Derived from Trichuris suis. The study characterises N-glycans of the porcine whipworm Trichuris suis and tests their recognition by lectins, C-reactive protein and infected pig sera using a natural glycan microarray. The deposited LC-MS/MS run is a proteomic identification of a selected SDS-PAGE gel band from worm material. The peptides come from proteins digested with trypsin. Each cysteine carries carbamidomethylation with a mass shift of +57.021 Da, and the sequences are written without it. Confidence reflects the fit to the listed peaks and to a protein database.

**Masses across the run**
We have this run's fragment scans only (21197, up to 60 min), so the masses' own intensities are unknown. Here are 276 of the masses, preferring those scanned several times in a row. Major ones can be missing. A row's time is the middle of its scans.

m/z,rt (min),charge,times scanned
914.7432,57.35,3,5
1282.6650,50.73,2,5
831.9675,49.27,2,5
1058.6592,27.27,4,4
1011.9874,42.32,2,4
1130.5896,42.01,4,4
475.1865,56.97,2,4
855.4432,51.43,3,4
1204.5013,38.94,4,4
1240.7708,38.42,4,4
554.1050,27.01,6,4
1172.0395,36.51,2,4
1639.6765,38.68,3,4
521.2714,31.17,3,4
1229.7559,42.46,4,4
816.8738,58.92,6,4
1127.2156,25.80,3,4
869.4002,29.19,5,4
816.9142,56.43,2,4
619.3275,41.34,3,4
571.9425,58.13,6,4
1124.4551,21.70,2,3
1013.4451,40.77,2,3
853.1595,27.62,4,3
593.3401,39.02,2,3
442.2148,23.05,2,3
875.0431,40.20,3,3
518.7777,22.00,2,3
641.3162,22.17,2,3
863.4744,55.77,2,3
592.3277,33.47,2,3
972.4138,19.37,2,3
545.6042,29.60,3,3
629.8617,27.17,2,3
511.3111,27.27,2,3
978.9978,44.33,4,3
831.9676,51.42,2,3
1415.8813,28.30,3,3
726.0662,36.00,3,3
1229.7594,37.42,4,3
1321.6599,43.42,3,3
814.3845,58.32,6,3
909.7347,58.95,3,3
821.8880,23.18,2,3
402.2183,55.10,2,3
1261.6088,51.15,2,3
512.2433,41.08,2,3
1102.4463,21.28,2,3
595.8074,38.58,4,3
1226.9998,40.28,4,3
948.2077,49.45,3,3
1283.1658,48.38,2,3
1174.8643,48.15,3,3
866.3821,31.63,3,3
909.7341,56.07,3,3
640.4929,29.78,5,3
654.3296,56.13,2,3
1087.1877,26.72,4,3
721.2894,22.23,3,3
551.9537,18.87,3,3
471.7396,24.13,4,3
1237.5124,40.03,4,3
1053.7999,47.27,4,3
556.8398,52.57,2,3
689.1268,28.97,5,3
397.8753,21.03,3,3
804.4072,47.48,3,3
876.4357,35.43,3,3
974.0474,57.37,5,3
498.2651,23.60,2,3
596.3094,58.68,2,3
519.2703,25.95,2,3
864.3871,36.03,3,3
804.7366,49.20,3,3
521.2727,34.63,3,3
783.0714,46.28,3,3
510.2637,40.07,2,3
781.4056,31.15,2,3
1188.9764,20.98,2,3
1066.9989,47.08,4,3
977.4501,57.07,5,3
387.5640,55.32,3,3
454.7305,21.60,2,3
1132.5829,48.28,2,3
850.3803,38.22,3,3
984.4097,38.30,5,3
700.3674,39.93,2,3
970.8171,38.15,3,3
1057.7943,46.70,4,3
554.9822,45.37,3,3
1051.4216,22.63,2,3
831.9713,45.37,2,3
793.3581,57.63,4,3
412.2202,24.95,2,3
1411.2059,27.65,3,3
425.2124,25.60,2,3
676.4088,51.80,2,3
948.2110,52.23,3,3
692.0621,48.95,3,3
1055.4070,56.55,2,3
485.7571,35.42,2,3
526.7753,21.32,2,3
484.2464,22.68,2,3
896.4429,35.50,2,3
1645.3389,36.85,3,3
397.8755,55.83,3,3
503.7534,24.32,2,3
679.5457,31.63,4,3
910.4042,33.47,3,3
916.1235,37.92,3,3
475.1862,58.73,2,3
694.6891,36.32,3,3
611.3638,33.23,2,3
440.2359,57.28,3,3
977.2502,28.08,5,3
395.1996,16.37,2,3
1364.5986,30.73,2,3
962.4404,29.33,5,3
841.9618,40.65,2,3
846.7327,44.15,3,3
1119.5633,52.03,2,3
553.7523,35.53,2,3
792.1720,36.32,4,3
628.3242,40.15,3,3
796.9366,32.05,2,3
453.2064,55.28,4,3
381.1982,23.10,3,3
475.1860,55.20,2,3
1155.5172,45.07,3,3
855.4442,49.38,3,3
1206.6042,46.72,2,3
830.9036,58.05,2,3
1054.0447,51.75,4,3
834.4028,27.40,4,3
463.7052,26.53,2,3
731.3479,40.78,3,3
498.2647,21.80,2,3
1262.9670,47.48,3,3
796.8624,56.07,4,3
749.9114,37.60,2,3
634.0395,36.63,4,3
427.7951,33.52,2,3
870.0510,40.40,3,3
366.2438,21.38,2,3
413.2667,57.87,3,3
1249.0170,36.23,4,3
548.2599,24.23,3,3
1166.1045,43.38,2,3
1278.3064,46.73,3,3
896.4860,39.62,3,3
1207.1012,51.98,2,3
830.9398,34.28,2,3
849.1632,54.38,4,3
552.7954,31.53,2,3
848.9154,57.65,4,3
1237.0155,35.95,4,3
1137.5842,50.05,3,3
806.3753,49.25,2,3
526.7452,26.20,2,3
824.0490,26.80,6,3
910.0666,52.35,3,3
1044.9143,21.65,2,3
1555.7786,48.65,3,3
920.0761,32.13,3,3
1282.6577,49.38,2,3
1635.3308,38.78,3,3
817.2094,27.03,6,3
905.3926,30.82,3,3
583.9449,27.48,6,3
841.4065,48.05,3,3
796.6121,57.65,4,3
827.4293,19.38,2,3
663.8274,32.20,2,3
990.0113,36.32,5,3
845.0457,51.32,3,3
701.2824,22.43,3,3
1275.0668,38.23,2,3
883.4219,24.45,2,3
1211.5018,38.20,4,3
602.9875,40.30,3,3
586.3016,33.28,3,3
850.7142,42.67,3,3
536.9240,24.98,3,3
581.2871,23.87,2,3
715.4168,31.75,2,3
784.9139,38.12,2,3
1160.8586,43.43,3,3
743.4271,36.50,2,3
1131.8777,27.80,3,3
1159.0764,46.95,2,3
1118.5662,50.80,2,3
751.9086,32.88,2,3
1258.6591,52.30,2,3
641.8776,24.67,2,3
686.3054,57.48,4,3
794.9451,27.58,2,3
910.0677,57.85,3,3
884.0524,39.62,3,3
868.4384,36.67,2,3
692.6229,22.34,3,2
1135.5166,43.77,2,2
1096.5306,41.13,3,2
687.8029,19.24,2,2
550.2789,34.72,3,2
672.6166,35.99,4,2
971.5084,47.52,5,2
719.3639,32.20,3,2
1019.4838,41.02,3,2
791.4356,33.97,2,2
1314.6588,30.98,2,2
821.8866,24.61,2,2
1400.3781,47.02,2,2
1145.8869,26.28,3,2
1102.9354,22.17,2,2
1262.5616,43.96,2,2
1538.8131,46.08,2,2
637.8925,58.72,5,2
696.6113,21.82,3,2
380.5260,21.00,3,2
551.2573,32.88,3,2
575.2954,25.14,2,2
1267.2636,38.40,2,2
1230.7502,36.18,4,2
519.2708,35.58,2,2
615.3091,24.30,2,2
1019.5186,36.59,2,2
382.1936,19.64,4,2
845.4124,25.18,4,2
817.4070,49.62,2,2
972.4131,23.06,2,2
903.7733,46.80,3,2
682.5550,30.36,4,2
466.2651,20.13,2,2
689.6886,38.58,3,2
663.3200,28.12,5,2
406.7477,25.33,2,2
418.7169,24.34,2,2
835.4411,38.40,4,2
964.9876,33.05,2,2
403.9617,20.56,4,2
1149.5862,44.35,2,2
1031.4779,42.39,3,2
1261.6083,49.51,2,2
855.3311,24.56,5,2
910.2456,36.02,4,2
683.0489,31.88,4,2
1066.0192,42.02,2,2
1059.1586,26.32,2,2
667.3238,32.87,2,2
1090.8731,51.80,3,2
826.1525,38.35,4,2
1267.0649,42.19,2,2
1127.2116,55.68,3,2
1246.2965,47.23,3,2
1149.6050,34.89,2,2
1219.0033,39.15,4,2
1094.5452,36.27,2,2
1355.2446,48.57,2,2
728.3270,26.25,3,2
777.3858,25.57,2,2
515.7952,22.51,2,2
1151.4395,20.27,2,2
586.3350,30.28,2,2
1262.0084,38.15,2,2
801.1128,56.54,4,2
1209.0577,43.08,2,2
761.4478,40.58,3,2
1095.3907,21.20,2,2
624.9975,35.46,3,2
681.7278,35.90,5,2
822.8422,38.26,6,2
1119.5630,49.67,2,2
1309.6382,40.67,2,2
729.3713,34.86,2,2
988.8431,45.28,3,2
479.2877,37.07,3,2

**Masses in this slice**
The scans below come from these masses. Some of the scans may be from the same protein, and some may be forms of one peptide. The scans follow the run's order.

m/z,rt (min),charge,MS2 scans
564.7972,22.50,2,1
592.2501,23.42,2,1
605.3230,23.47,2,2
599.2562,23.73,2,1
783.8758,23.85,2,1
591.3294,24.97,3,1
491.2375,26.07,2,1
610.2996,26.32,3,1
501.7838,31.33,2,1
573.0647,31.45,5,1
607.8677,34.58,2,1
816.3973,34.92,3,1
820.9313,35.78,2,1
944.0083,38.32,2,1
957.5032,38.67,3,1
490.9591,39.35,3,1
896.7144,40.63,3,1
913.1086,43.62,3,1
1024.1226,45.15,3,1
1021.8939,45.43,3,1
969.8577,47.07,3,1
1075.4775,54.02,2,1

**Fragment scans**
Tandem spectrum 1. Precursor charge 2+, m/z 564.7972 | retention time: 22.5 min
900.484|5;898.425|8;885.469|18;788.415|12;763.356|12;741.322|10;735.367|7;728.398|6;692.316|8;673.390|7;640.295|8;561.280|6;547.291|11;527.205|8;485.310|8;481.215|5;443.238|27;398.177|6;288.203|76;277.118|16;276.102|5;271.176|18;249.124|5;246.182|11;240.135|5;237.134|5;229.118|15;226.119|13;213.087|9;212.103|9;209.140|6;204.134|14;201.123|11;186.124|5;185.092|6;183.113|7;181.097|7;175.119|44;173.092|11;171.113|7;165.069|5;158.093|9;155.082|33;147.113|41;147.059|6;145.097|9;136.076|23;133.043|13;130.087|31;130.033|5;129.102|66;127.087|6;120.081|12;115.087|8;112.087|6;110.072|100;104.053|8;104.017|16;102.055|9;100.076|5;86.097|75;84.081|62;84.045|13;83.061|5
Best candidate: ATAPDNAEIVK [very likely]
Fragment annotation:
86.097 → imm L/I
129.102 → y1-H2O+
84.081 → imm K-NH3
147.113 → y1+
155.082 → b2-H2O+
130.087 → y1-NH3+
443.238 → y8++
885.469 → y8+
226.119 → b3-H2O+
84.045 → imm E-H2O
788.415 → y7+
173.092 → b2+
246.182 → y2+
102.055 → imm E
145.097 → a2+
640.295 → PDNAEI internal
673.390 → y6+

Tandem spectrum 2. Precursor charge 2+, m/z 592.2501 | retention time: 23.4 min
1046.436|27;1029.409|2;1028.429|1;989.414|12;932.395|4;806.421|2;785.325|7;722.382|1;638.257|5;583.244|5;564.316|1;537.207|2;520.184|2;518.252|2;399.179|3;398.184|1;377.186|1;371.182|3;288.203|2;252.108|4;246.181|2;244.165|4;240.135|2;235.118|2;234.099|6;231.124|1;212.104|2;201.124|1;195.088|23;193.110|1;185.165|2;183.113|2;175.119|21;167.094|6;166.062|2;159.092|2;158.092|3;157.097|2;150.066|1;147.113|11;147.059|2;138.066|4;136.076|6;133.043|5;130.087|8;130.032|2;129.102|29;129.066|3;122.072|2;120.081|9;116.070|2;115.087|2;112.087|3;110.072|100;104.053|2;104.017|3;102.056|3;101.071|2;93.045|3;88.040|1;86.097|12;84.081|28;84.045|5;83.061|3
Best candidate: HGGFFTCSDR [near certain]
Source protein: Putative alpha-L-fucosidase (M513_02208, A0A085MIA5)
Fragment annotation:
110.072 → imm H
1046.436 → y9+
195.088 → b2+
175.119 → y1+
989.414 → y8+
120.081 → imm F
785.325 → y6+
167.094 → a2+
234.099 → b3-H2O+
583.244 → prec-H2O++
133.043 → imm C(cam)
638.257 → y5+
932.395 → y7+
252.108 → b3+
371.182 → a4+
112.087 → imm R-NH3
399.179 → b4+
158.092 → y1-NH3+
537.207 → y4+
1029.409 → y9-NH3+
520.184 → y4-NH3+
1028.429 → y9-H2O+
88.040 → imm D

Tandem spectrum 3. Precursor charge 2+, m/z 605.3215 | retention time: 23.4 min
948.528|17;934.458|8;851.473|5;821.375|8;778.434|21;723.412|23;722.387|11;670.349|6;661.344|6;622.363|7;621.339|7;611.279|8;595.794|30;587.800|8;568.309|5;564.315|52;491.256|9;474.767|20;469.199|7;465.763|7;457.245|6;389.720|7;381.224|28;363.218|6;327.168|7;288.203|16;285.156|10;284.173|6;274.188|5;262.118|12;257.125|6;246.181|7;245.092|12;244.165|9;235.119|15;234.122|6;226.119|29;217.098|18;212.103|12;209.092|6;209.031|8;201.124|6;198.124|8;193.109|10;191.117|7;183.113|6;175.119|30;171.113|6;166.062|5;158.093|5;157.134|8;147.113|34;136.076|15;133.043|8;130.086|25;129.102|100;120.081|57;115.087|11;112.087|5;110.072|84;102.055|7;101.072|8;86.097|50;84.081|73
Best candidate: FNPQTLQPHK [near certain]
Source protein: Putative alpha-L-fucosidase (M513_02208, A0A085MIA5)
Fragment annotation:
129.102 → y1-H2O+
110.072 → imm H
84.081 → imm K-NH3
120.081 → imm F
86.097 → imm L/I
147.113 → y1+
381.224 → y3+
130.086 → y1-NH3+
723.412 → y6+
474.767 → y8++
948.528 → y8+
262.118 → b2+
245.092 → b2-NH3+
101.072 → imm Q
327.168 → PQT internal
622.363 → y5+
465.763 → y8-H2O++
234.122 → a2+
284.173 → y2+
851.473 → y7+
568.309 → PQTLQ internal

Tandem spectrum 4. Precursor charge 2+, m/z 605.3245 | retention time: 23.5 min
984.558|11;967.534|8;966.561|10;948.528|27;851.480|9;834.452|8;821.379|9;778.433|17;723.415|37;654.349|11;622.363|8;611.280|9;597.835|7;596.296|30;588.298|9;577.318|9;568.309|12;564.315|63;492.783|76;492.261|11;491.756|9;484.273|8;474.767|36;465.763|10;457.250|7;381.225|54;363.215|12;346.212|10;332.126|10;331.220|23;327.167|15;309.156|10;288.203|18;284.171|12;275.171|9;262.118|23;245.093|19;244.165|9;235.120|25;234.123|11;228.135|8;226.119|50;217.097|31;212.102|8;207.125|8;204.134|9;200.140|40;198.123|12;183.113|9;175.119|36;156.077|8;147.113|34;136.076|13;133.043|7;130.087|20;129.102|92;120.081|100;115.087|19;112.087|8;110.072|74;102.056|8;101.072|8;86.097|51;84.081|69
Same precursor as scan 3 and at about the same time. The peaks in common include that scan's y1+, y2+, y3+, y5+, y6+, y7+, y8+ and y8++.
Best candidate: FNPQTLQPHK [near certain]
Source protein: Putative alpha-L-fucosidase (M513_02208, A0A085MIA5)
Fragment annotation:
120.081 → imm F
129.102 → y1-H2O+
110.072 → imm H
84.081 → imm K-NH3
381.225 → y3+
86.097 → imm L/I
723.415 → y6+
474.767 → y8++
147.113 → y1+
948.528 → y8+
262.118 → b2+
130.087 → y1-NH3+
245.093 → b2-NH3+
327.167 → PQT internal
568.309 → PQTLQ internal
363.215 → y3-H2O+
284.171 → y2+
234.123 → a2+
492.261 → y4-NH3+
309.156 → PQT-H2O internal
465.763 → y8-H2O++
851.480 → y7+
622.363 → y5+
101.072 → imm Q
834.452 → y7-NH3+

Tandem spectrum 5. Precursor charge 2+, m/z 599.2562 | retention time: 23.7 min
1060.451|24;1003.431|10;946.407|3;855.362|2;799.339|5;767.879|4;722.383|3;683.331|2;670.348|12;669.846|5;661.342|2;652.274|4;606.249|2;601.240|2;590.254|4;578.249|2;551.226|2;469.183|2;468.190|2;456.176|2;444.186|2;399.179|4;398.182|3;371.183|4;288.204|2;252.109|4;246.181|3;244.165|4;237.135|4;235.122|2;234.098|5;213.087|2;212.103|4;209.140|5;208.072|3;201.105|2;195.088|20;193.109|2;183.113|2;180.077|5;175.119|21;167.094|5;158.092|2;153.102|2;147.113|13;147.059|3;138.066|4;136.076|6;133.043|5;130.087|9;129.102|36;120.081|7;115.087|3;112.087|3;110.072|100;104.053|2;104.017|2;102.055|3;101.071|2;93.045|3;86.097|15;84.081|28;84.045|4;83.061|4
Best candidate: no peptide assigned

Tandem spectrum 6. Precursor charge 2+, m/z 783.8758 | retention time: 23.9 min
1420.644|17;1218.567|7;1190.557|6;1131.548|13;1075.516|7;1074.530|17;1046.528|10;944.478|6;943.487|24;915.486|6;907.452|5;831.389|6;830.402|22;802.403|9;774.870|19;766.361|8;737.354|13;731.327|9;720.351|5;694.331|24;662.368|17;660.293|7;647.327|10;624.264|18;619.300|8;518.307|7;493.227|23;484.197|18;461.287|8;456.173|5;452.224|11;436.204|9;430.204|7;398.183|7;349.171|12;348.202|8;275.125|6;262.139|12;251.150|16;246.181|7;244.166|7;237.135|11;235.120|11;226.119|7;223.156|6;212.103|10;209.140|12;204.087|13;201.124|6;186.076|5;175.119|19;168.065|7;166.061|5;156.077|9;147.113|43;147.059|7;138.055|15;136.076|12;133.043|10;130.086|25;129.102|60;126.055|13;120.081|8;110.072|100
Best candidate: GTDRTEAVLMGSSDK [near certain]
Source protein: Putative alpha-L-fucosidase (M513_02208, A0A085MIA5)
Fragment annotation:
129.102 → y1-H2O+
147.113 → y1+
130.086 → y1-NH3+
943.487 → b9+
493.227 → y5+
830.402 → b8+
774.870 → prec-H2O++
624.264 → y6+
1074.530 → b10+
1420.644 → b14+
737.354 → y7+
1131.548 → b11+
349.171 → y3+
262.139 → y2+
647.327 → y12++
1046.528 → a10+
436.204 → y4+
731.327 → b7+
802.403 → a8+
1218.567 → b12+
660.293 → b6+
430.204 → b4+
915.486 → a9+
907.452 → y9+

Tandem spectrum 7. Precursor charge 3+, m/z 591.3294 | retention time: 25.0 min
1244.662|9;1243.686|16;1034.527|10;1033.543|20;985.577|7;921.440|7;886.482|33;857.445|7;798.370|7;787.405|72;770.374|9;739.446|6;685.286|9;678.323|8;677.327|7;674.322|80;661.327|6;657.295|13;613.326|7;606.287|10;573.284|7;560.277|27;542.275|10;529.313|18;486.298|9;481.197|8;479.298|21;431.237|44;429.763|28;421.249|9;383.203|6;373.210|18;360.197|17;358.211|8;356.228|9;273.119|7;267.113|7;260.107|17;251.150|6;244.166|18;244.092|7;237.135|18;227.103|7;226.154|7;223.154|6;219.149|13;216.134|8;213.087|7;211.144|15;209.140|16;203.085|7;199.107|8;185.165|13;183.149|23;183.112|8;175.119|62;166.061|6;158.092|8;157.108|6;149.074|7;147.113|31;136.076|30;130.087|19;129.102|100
Best candidate: KANSKPIFVLNEAGQR [near certain]
Source protein: Cystathionine beta-synthase (M513_11563, A0A085LRG6)
Fragment annotation:
674.322 → y6+
787.405 → y7+
175.119 → y1+
431.237 → y4+
886.482 → y8+
560.277 → y5+
183.149 → PI-CO internal
1033.543 → y9+
529.313 → b5+
360.197 → y3+
1243.686 → y11+
211.144 → PI internal
657.295 → y6-NH3+
542.275 → y5-H2O+
770.374 → y7-NH3+
216.134 → SK internal
183.112 → b2-NH3+
358.211 → PIF internal
158.092 → y1-NH3+
985.577 → b9+
244.092 → NE internal
226.154 → KP internal
273.119 → ANS internal
157.108 → y1-H2O+
739.446 → b7+
383.203 → b4-H2O+

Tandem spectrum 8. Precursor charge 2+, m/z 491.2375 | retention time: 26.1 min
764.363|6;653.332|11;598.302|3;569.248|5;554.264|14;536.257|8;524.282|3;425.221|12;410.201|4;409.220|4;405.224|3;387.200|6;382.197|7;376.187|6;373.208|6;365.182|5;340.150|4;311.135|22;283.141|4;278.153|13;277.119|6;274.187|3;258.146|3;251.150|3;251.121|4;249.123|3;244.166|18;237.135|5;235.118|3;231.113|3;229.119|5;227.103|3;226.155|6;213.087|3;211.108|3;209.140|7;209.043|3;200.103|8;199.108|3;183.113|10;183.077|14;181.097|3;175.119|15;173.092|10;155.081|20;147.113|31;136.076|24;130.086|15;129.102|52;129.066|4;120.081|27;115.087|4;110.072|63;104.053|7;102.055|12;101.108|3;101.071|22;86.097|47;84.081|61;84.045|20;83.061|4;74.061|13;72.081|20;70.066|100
Best candidate: EAQVEFMK [near certain]
Source protein: Putative alpha-L-fucosidase (M513_02208, A0A085MIA5)
Fragment annotation:
84.081 → imm K-NH3
129.102 → y1-H2O+
147.113 → y1+
120.081 → imm F
311.135 → b3-H2O+
101.071 → imm Q
84.045 → imm E-H2O
72.081 → imm V
130.086 → y1-NH3+
183.077 → b2-H2O+
554.264 → y4+
278.153 → y2+
425.221 → y3+
102.055 → a1+
653.332 → y5+
173.092 → a2+
536.257 → y4-H2O+
104.053 → imm M
382.197 → y6-H2O++
376.187 → VEF internal
764.363 → y6-NH3+
410.201 → b4-H2O+
101.108 → imm K

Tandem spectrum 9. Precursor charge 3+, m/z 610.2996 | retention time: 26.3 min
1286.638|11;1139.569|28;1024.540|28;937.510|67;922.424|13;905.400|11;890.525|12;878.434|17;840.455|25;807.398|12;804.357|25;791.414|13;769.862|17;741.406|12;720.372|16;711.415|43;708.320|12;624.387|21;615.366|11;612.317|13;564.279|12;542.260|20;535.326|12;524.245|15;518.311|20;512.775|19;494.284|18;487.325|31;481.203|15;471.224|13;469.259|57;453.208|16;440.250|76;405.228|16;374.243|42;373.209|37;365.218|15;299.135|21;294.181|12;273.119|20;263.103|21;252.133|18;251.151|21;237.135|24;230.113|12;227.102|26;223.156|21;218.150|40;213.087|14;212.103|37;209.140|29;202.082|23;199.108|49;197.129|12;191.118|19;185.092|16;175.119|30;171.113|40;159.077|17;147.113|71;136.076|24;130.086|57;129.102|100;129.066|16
Best candidate: TPNSAAFDSPESHIGVAK picked at isotope +1 [near certain]
Source protein: Cystathionine beta-synthase (M513_11563, A0A085LRG6)
Fragment annotation:
129.102 → y1-H2O+
147.113 → y1+
937.510 → y9+
469.259 → y9++
130.086 → y1-NH3+
199.108 → b2+
711.415 → y7+
374.243 → y4+
218.150 → y2+
171.113 → a2+
212.103 → PN internal
487.325 → y5+
1139.569 → y11+
1024.540 → y10+
227.102 → PE internal
840.455 → y8+
804.357 → b8+
202.082 → NS internal
624.387 → y6+
263.103 → FD internal
251.151 → HI internal
223.156 → HI-CO internal
299.135 → PNS internal
542.260 → b6+
273.119 → NSA internal
512.775 → y10++
159.077 → SA internal
185.092 → SP internal
453.208 → b5-H2O+
524.245 → b6-H2O+
471.224 → b5+
230.113 → SAA internal
564.279 → PESHI internal
1286.638 → y12+

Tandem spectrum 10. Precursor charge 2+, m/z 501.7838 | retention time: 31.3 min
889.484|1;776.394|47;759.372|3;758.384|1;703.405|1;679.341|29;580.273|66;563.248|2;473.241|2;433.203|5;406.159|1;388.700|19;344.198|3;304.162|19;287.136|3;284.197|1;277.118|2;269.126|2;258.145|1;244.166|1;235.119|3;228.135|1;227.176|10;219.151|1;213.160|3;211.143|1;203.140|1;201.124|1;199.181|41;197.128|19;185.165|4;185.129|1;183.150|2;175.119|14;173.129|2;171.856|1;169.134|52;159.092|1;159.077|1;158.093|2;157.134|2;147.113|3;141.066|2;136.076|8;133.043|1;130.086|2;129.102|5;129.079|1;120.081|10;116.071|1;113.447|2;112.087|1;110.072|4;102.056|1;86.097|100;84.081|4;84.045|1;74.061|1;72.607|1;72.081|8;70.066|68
Best candidate: ILPVFEER [near certain]
Source protein: Putative alpha-L-fucosidase (M513_02208, A0A085MIA5)
Fragment annotation:
86.097 → imm L/I
70.066 → imm P
580.273 → y4+
169.134 → PV-CO internal
776.394 → y6+
199.181 → a2+
679.341 → y5+
197.128 → PV internal
388.700 → y6++
304.162 → y2+
175.119 → y1+
120.081 → imm F
227.176 → b2+
72.081 → imm V
433.203 → y3+
344.198 → PVF internal
759.372 → y6-NH3+
287.136 → y2-NH3+
473.241 → PVFE internal
563.248 → y4-NH3+
183.150 → LP-CO internal
277.118 → FE internal
158.093 → y1-NH3+
211.143 → LP internal
112.087 → imm R-NH3
102.056 → imm E
889.484 → y7+
84.045 → imm E-H2O
406.159 → FEE internal
758.384 → y6-H2O+

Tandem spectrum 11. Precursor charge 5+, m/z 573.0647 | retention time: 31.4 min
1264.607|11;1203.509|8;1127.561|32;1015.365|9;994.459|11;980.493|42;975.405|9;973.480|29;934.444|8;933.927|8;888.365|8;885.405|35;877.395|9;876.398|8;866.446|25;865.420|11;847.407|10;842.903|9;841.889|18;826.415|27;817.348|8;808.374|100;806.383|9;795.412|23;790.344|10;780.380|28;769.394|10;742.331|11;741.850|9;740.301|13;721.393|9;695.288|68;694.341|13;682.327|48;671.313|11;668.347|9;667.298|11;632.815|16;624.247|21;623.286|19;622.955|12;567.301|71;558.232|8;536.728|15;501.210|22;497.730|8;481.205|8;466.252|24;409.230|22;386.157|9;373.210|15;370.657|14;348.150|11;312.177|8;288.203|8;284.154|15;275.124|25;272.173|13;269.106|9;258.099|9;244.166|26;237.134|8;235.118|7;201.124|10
Best candidate: HHEGYALWPSAESMHFNALDTGPHR picked at isotope +1 [near certain]
Source protein: Putative alpha-L-fucosidase (M513_02208, A0A085MIA5)
Fragment annotation:
808.374 → b7+
567.301 → y5+
695.288 → b6+
682.327 → y6+
980.493 → y9+
885.405 → y16++
1127.561 → y10+
780.380 → a7+
275.124 → b2+
866.446 → y8+
466.252 → y4+
795.412 → y7+
409.230 → y3+
624.247 → b5+
623.286 → y17+++ isotope
841.889 → y15++
632.815 → y11++
284.154 → y5++
622.955 → y17+++
994.459 → b8+
1264.607 → y11+
667.298 → a6+
348.150 → b6++
386.157 → b3-H2O+
269.106 → MH internal
741.850 → y13++
933.927 → y17++
312.177 → y2+
876.398 → y16-H2O++
497.730 → b8++
235.118 → PH internal

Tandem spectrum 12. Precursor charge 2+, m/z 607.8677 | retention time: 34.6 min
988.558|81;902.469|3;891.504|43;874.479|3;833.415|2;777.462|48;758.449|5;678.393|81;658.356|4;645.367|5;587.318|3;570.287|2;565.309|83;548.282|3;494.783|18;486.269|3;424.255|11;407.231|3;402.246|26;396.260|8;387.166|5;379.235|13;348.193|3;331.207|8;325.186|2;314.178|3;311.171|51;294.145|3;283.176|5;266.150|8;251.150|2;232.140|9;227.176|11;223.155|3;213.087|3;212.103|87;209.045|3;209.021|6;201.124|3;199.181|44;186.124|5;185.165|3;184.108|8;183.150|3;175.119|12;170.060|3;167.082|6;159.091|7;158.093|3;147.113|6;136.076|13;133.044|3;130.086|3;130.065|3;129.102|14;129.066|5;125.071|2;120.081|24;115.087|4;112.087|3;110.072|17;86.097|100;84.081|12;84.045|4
Best candidate: ILPNVLYAVGR [near certain]
Source protein: Cystathionine beta-synthase (M513_11563, A0A085LRG6)
Fragment annotation:
86.097 → imm L/I
212.103 → PN internal
565.309 → y5+
988.558 → y9+
678.393 → y6+
311.171 → PNV internal
777.462 → y7+
199.181 → a2+
891.504 → y8+
402.246 → y4+
494.783 → y9++
136.076 → imm Y
175.119 → y1+
424.255 → LPNV internal
227.176 → b2+
232.140 → y2+
184.108 → PN-CO internal
331.207 → y3+
658.356 → PNVLYA internal
587.318 → PNVLY internal
548.282 → y5-NH3+
158.093 → y1-NH3+
874.479 → y8-NH3+
486.269 → y9-NH3++
348.193 → LYA internal
112.087 → imm R-NH3
325.186 → LPN internal

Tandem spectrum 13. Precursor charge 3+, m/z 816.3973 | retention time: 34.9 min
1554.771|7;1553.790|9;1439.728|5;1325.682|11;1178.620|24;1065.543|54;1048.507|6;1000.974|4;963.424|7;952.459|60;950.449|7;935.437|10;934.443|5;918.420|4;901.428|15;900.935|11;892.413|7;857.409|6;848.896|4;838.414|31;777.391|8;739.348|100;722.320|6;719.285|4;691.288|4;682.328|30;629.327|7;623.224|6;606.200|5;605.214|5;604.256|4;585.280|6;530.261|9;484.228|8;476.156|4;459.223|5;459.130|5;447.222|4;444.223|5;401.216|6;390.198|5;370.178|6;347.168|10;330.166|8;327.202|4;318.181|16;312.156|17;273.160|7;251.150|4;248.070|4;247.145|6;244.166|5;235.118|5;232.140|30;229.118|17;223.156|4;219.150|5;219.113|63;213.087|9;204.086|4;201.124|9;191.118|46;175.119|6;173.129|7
Best candidate: AFVETVSCGGNFLLNVGPTHDGR [near certain]
Source protein: Putative alpha-L-fucosidase (M513_02208, A0A085MIA5)
Fragment annotation:
739.348 → y7+
219.113 → b2+
952.459 → y9+
1065.543 → y10+
191.118 → a2+
838.414 → y8+
682.328 → y6+
232.140 → y2+
1178.620 → y11+
229.118 → VE internal
312.156 → VET-H2O internal
318.181 → b3+
900.935 → y17++
1325.682 → y12+
347.168 → y3+
935.437 → y9-NH3+
530.261 → b5-H2O+
201.124 → TV internal
1553.790 → y15+
777.391 → y15++
330.166 → VET internal
484.228 → y4+
950.449 → y18++
629.327 → b6-H2O+
173.129 → TV-CO internal
892.413 → y17-NH3++
722.320 → y7-NH3+
1048.507 → y10-NH3+
370.178 → y7++
857.409 → y16++
247.145 → FV internal
175.119 → y1+
585.280 → y5+
219.150 → FV-CO internal
1439.728 → y13+
934.443 → y9-H2O+
447.222 → b4+
1000.974 → y19++
848.896 → y16-NH3++
248.070 → SC internal
327.202 → LNV internal

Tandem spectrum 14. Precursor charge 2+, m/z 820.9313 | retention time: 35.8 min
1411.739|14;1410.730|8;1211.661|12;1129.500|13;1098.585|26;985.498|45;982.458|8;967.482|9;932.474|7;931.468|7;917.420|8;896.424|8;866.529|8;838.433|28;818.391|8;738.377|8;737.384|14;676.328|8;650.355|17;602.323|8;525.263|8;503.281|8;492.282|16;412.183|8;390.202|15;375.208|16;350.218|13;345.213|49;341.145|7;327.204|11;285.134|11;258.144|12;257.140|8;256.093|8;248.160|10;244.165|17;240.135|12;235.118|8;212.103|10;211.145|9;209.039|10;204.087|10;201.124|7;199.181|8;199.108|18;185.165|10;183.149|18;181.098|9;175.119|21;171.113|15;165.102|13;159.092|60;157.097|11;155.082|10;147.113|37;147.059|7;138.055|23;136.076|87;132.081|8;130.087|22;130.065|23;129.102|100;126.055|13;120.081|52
Best candidate: GVGSELLFTSGTFPTK [near certain]
Source protein: Phosphotransferase (M514_05434, A0A085NSJ9)
Fragment annotation:
129.102 → a2+
120.081 → imm F
345.213 → y3+
985.498 → y9+
147.113 → y1+
838.433 → y8+
1098.585 → y10+
130.087 → y1-NH3+
199.108 → PT internal
650.355 → y6+
492.282 → y4+
171.113 → PT-CO internal
737.384 → y7+
1211.661 → y11+
157.097 → b2+
327.204 → y3-H2O+
248.160 → y2+
181.098 → PT-H2O internal
967.482 → y9-H2O+
525.263 → b6-H2O+
1410.730 → y13-NH3+
412.183 → b5-H2O+

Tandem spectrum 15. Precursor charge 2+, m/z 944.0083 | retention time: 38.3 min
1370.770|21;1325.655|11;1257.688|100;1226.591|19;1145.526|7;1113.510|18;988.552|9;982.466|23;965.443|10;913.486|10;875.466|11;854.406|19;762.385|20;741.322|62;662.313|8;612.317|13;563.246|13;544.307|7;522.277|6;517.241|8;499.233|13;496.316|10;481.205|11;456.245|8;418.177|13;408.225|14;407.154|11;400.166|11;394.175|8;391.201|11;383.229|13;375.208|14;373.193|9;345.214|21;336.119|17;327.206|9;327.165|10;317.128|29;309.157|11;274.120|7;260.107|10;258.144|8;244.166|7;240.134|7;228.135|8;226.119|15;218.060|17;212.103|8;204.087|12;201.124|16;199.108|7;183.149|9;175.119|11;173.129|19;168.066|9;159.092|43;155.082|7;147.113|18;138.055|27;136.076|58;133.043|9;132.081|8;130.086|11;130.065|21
Best candidate: TVGCVLPTALISMAQPTK [near certain]
Source protein: Cystathionine beta-synthase (M513_11563, A0A085LRG6)
Fragment annotation:
1257.688 → y12+
317.128 → VGC internal
1370.770 → y13+
345.214 → y3+
762.385 → y7+
173.129 → a2+
147.113 → y1+
201.124 → b2+
383.229 → LPTA internal
612.317 → b6-H2O+
418.177 → b4+
499.233 → b5-H2O+
309.157 → QPT-H2O internal
400.166 → b4-H2O+
130.086 → y1-NH3+
875.466 → y8+
327.165 → QPT internal
496.316 → PTALI internal
373.193 → CVL internal
327.206 → y3-H2O+
988.552 → y9+
133.043 → imm C(cam)
258.144 → b3+
517.241 → b5+
456.245 → y4-NH3+
544.307 → y5+
240.134 → b3-H2O+

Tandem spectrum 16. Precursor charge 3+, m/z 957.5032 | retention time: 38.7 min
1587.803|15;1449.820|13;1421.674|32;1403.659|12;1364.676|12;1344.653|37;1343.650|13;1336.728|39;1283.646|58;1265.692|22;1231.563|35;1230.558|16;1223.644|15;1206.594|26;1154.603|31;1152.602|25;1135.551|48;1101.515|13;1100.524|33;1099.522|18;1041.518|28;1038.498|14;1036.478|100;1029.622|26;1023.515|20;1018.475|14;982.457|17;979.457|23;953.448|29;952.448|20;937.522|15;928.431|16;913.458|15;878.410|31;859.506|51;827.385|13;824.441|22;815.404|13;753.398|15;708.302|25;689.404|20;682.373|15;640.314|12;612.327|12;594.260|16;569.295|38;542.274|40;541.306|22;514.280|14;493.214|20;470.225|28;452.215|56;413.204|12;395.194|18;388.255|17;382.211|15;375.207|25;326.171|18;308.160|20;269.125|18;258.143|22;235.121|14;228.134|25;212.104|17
Best candidate: AGYLHPGMTLIEPTSGNTGIGLAMVAAVK picked at isotope +1 [likely]; alternatively AGYLHPGMTLIEPTSGN(deam)TGIGLAMVAAVK [long shot]
Source protein: Cystathionine beta-synthase (M513_11563, A0A085LRG6)
Fragment annotation under the best match:
1283.646 → b12+
859.506 → y9+
542.274 → b5+
1154.603 → b11+
1041.518 → b10+
1029.622 → y11+
228.134 → GIG internal
1023.515 → b10-H2O+
689.404 → y7+
388.255 → y4+
928.431 → b9+
514.280 → a5+
827.385 → b8+

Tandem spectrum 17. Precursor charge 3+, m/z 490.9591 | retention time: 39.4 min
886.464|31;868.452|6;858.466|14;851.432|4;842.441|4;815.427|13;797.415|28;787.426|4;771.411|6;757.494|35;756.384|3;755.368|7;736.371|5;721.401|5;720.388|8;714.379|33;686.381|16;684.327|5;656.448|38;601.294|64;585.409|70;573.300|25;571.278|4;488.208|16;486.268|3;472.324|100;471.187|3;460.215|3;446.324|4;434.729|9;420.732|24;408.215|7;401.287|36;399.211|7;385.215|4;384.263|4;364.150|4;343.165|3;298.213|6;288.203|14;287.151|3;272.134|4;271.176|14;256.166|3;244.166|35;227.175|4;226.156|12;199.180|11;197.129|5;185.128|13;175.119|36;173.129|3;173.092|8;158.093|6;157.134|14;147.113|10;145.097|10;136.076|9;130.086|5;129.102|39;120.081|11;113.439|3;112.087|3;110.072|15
Best candidate: DRESLLTALALIR [near certain]
Source protein: Cystathionine beta-synthase (M513_11563, A0A085LRG6)
Fragment annotation:
472.324 → y4+
585.409 → y5+
601.294 → b5+
656.448 → y6+
401.287 → y3+
175.119 → y1+
757.494 → y7+
714.379 → b6+
886.464 → b8+
797.415 → b7-H2O+
573.300 → a5+
488.208 → b4+
686.381 → a6+
288.203 → y2+
858.466 → a8+
271.176 → y2-NH3+
157.134 → AL-CO internal
815.427 → b7+
185.128 → AL internal
199.180 → LL-CO internal
145.097 → TA-CO internal
434.729 → b8-H2O++
173.092 → TA internal
408.215 → b7++
399.211 → b7-H2O++
158.093 → y1-NH3+
298.213 → LAL internal
868.452 → b8-H2O+
787.426 → a7+
272.134 → b2+
227.175 → LL internal
384.263 → y3-NH3+
112.087 → imm R-NH3
256.166 → ALA internal
460.215 → a4+
471.187 → b4-NH3+
486.268 → RESL internal

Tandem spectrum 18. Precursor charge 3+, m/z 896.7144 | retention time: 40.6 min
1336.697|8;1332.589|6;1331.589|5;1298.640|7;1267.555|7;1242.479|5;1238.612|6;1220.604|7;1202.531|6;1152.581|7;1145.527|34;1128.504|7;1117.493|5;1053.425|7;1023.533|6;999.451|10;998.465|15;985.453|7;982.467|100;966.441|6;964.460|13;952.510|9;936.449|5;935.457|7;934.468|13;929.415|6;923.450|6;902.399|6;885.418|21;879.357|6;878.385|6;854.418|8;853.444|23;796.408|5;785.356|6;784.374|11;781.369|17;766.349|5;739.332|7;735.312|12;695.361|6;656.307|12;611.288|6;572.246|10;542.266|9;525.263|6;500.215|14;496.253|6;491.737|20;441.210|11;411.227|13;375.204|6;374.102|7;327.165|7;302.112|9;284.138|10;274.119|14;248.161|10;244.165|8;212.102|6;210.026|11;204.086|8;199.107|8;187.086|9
Best candidate: FKMDPDEYSEFDEEALQDFMAK picked at isotope +3 [toss-up]
Source protein: protein disulfide-isomerase (M514_24271, A0A085N262), if the peptide is right
Fragment annotation:
739.332 → y6+
923.450 → y8+
496.253 → y4+
1242.479 → b10+

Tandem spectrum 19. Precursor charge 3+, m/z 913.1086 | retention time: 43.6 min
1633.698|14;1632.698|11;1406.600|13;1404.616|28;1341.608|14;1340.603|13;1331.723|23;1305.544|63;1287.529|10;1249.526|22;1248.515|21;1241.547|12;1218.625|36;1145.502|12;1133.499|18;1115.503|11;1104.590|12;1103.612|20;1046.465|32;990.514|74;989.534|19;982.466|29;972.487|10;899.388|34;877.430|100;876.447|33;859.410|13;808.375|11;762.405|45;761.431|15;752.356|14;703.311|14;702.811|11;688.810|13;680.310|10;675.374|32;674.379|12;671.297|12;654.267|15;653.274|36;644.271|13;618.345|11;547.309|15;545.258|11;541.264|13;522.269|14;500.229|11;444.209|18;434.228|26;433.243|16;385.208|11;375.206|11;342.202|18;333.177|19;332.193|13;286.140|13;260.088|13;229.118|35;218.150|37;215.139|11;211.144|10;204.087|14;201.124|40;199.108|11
Best candidate: no reliable match

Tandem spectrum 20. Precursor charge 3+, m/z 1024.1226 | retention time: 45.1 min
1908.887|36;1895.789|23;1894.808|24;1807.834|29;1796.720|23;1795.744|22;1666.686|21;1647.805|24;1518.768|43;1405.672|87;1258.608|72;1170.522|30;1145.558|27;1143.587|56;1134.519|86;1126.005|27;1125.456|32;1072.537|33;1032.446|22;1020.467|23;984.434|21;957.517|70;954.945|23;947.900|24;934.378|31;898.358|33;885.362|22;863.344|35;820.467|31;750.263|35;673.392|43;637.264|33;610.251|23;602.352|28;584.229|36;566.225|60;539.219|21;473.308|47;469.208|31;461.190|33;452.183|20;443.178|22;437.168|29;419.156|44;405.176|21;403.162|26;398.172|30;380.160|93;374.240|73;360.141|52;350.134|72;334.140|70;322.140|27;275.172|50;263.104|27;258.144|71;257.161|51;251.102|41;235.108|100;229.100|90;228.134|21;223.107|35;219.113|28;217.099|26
Best candidate: FSYADFAPMMTCELFDADHFAEVVQK picked at isotope +1 [near certain]
Source protein: Putative alpha-L-fucosidase (M513_02208, A0A085MIA5)
Fragment annotation:
235.108 → b2+
380.160 → b3-H2O+
229.100 → PM internal
1405.672 → y12+
1134.519 → y19++
374.240 → y3+
350.134 → YAD internal
1258.608 → y11+
258.144 → y2-NH3+
957.517 → y8+
334.140 → ADF internal
566.225 → b5-H2O+
1143.587 → y10+
360.141 → PMM internal
257.161 → y2-H2O+
275.172 → y2+
473.308 → y4+
1518.768 → y13+
673.392 → y6+
251.102 → SY internal
1908.887 → y16+
750.263 → PMMTCE internal
223.107 → SY-CO internal
461.190 → PMMT internal
1072.537 → y9+
1125.456 → b19++
469.208 → b4+
398.172 → b3+
1807.834 → y15+
437.168 → SYAD internal
219.113 → FA internal
602.352 → y5+
322.140 → SYA internal
1126.005 → y19-NH3++
263.104 → DF internal
217.099 → b2-H2O+
1647.805 → y14+
1020.467 → y17++
954.945 → y16++
405.176 → ADFA internal
228.134 → VQ internal

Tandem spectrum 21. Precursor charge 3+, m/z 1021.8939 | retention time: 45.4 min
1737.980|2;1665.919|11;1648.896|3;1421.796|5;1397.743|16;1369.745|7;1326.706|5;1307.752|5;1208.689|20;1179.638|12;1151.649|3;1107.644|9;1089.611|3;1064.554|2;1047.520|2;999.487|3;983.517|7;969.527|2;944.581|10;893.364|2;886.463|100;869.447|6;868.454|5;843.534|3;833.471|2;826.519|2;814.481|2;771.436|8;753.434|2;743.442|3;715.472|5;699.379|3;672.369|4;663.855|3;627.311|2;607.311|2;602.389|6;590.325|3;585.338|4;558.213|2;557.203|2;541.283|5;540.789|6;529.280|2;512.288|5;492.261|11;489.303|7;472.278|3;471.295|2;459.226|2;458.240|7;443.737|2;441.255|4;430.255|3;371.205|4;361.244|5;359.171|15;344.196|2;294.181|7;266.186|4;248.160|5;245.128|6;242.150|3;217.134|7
Best candidate: RVDTLSVDPPVFAPFNVTYTQLLQLTK picked at isotope +1 [near certain]
Source protein: Cystathionine beta-synthase (M513_11563, A0A085LRG6)
Fragment annotation:
886.463 → b8+
1208.689 → y10+
1397.743 → b13+
359.171 → PFN internal
1179.638 → b11+
1665.919 → y14+
492.261 → b9++
944.581 → y8+
1107.644 → y9+
771.436 → b7+
489.303 → y4+
458.240 → PFNV internal
294.181 → PPV internal
217.134 → PF-CO internal
983.517 → b9+
1369.745 → a13+
245.128 → PF internal
869.447 → b8-NH3+
602.389 → y5+
540.789 → b10++
868.454 → b8-H2O+
1326.706 → b12+
512.288 → PPVFA internal
715.472 → y6+
1421.796 → y12+
361.244 → y3+
248.160 → y2+
1307.752 → y11+
585.338 → b5+
371.205 → b3+
672.369 → b6+
843.534 → y7+
590.325 → b11++
663.855 → b12++
1648.896 → y14-NH3+
242.150 → QL internal
743.442 → a7+
699.379 → b13++
472.278 → y4-NH3+
1151.649 → a11+
969.527 → y26+++
833.471 → y14++
471.295 → y4-H2O+
753.434 → b7-H2O+
443.737 → b8++
344.196 → PVF internal

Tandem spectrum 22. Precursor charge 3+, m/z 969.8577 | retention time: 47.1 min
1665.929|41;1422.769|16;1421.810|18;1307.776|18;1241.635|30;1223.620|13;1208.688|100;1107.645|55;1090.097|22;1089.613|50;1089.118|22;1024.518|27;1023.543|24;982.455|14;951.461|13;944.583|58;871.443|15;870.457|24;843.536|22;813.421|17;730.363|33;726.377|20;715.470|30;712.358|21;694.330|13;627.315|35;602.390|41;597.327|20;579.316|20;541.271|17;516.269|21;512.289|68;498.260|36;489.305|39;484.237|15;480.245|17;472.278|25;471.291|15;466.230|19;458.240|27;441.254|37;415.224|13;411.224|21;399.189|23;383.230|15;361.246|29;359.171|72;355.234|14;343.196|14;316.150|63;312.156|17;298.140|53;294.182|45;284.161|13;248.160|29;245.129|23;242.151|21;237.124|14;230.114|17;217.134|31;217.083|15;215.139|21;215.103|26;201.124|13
Best candidate: VDTLSVDPPVFAPFNVTYTQLLQLTK picked at isotope +1 [near certain]
Source protein: Cystathionine beta-synthase (M513_11563, A0A085LRG6)
Fragment annotation:
1208.688 → y10+
359.171 → PFN internal
512.289 → PPVFA internal
316.150 → b3+
944.583 → y8+
1107.645 → y9+
298.140 → b3-H2O+
1089.613 → y19++ isotope
294.182 → PPV internal
1665.929 → y14+
602.390 → y5+
489.305 → y4+
441.254 → PPVF internal
498.260 → b5-H2O+
730.363 → b7+
217.134 → PF-CO internal
715.470 → y6+
1241.635 → b12+
361.246 → y3+
248.160 → y2+
458.240 → PFNV internal
215.103 → b2+
472.278 → y4-NH3+
1023.543 → b10+
245.129 → PF internal
399.189 → SVDP internal
1089.118 → y19++
843.536 → y7+
242.151 → QL internal
516.269 → b5+
712.358 → b7-H2O+
411.224 → b4-H2O+
215.139 → TL internal
597.327 → b6-H2O+
1421.810 → y12+
1307.776 → y11+
230.114 → TQ internal
312.156 → VDP internal
217.083 → DT internal
471.291 → y4-H2O+
343.196 → TQL internal
355.234 → QLL internal
1223.620 → b12-H2O+
201.124 → LS internal

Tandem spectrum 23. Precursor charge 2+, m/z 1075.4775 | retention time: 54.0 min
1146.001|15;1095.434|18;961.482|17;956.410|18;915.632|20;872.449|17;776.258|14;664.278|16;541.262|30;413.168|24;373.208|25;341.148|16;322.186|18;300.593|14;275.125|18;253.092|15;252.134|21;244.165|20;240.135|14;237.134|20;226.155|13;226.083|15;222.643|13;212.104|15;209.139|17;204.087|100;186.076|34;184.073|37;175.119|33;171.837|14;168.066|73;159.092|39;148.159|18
Best candidate: no confident match

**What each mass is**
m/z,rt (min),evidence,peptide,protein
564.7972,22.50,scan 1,ATAPDNAEIVK,-
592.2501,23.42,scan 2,HGGFFTCSDR,Putative alpha-L-fucosidase (A0A085MIA5)
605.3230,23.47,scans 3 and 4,FNPQTLQPHK,Putative alpha-L-fucosidase (A0A085MIA5)
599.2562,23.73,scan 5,unlabelled,-
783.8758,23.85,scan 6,GTDRTEAVLMGSSDK,Putative alpha-L-fucosidase (A0A085MIA5)
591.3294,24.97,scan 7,KANSKPIFVLNEAGQR,Cystathionine beta-synthase (A0A085LRG6)
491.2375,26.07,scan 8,EAQVEFMK,Putative alpha-L-fucosidase (A0A085MIA5)
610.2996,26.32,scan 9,TPNSAAFDSPESHIGVAK picked at isotope +1,Cystathionine beta-synthase (A0A085LRG6)
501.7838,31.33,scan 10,ILPVFEER,Putative alpha-L-fucosidase (A0A085MIA5)
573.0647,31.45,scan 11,HHEGYALWPSAESMHFNALDTGPHR picked at isotope +1,Putative alpha-L-fucosidase (A0A085MIA5)
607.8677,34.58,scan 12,ILPNVLYAVGR,Cystathionine beta-synthase (A0A085LRG6)
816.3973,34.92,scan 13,AFVETVSCGGNFLLNVGPTHDGR,Putative alpha-L-fucosidase (A0A085MIA5)
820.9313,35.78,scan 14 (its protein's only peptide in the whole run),GVGSELLFTSGTFPTK,Phosphotransferase (A0A085NSJ9) (rests on one peptide)
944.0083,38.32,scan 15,TVGCVLPTALISMAQPTK,Cystathionine beta-synthase (A0A085LRG6)
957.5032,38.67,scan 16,AGYLHPGMTLIEPTSGNTGIGLAMVAAVK picked at isotope +1 (uncertain),Cystathionine beta-synthase (A0A085LRG6)
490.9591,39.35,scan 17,DRESLLTALALIR,Cystathionine beta-synthase (A0A085LRG6)
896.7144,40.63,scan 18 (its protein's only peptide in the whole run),FKMDPDEYSEFDEEALQDFMAK picked at isotope +3 (uncertain),"protein disulfide-isomerase (A0A085N262), if the peptide is right (rests on one peptide)"
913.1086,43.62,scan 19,unlabelled,-
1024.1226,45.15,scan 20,FSYADFAPMMTCELFDADHFAEVVQK picked at isotope +1,Putative alpha-L-fucosidase (A0A085MIA5)
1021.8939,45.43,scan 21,RVDTLSVDPPVFAPFNVTYTQLLQLTK picked at isotope +1,Cystathionine beta-synthase (A0A085LRG6)
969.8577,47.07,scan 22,VDTLSVDPPVFAPFNVTYTQLLQLTK picked at isotope +1,Cystathionine beta-synthase (A0A085LRG6)
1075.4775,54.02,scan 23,unlabelled,-

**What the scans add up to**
- Scans 2, 3, 4, 6, 8, 10, 11, 13 and 20: 8 peptides of Putative alpha-L-fucosidase (M513_02208, A0A085MIA5). These scans cover residues 69-76, 83-108, 120-144, 255-274, 306-336 and 413-427 of its 469 residues.
- Scans 7, 9, 12, 15, 16, 17, 21 and 22: 8 peptides of Cystathionine beta-synthase (M513_11563, A0A085LRG6). These scans cover residues 123-133, 180-208, 238-255, 373-385 and 454-514 of its 733 residues.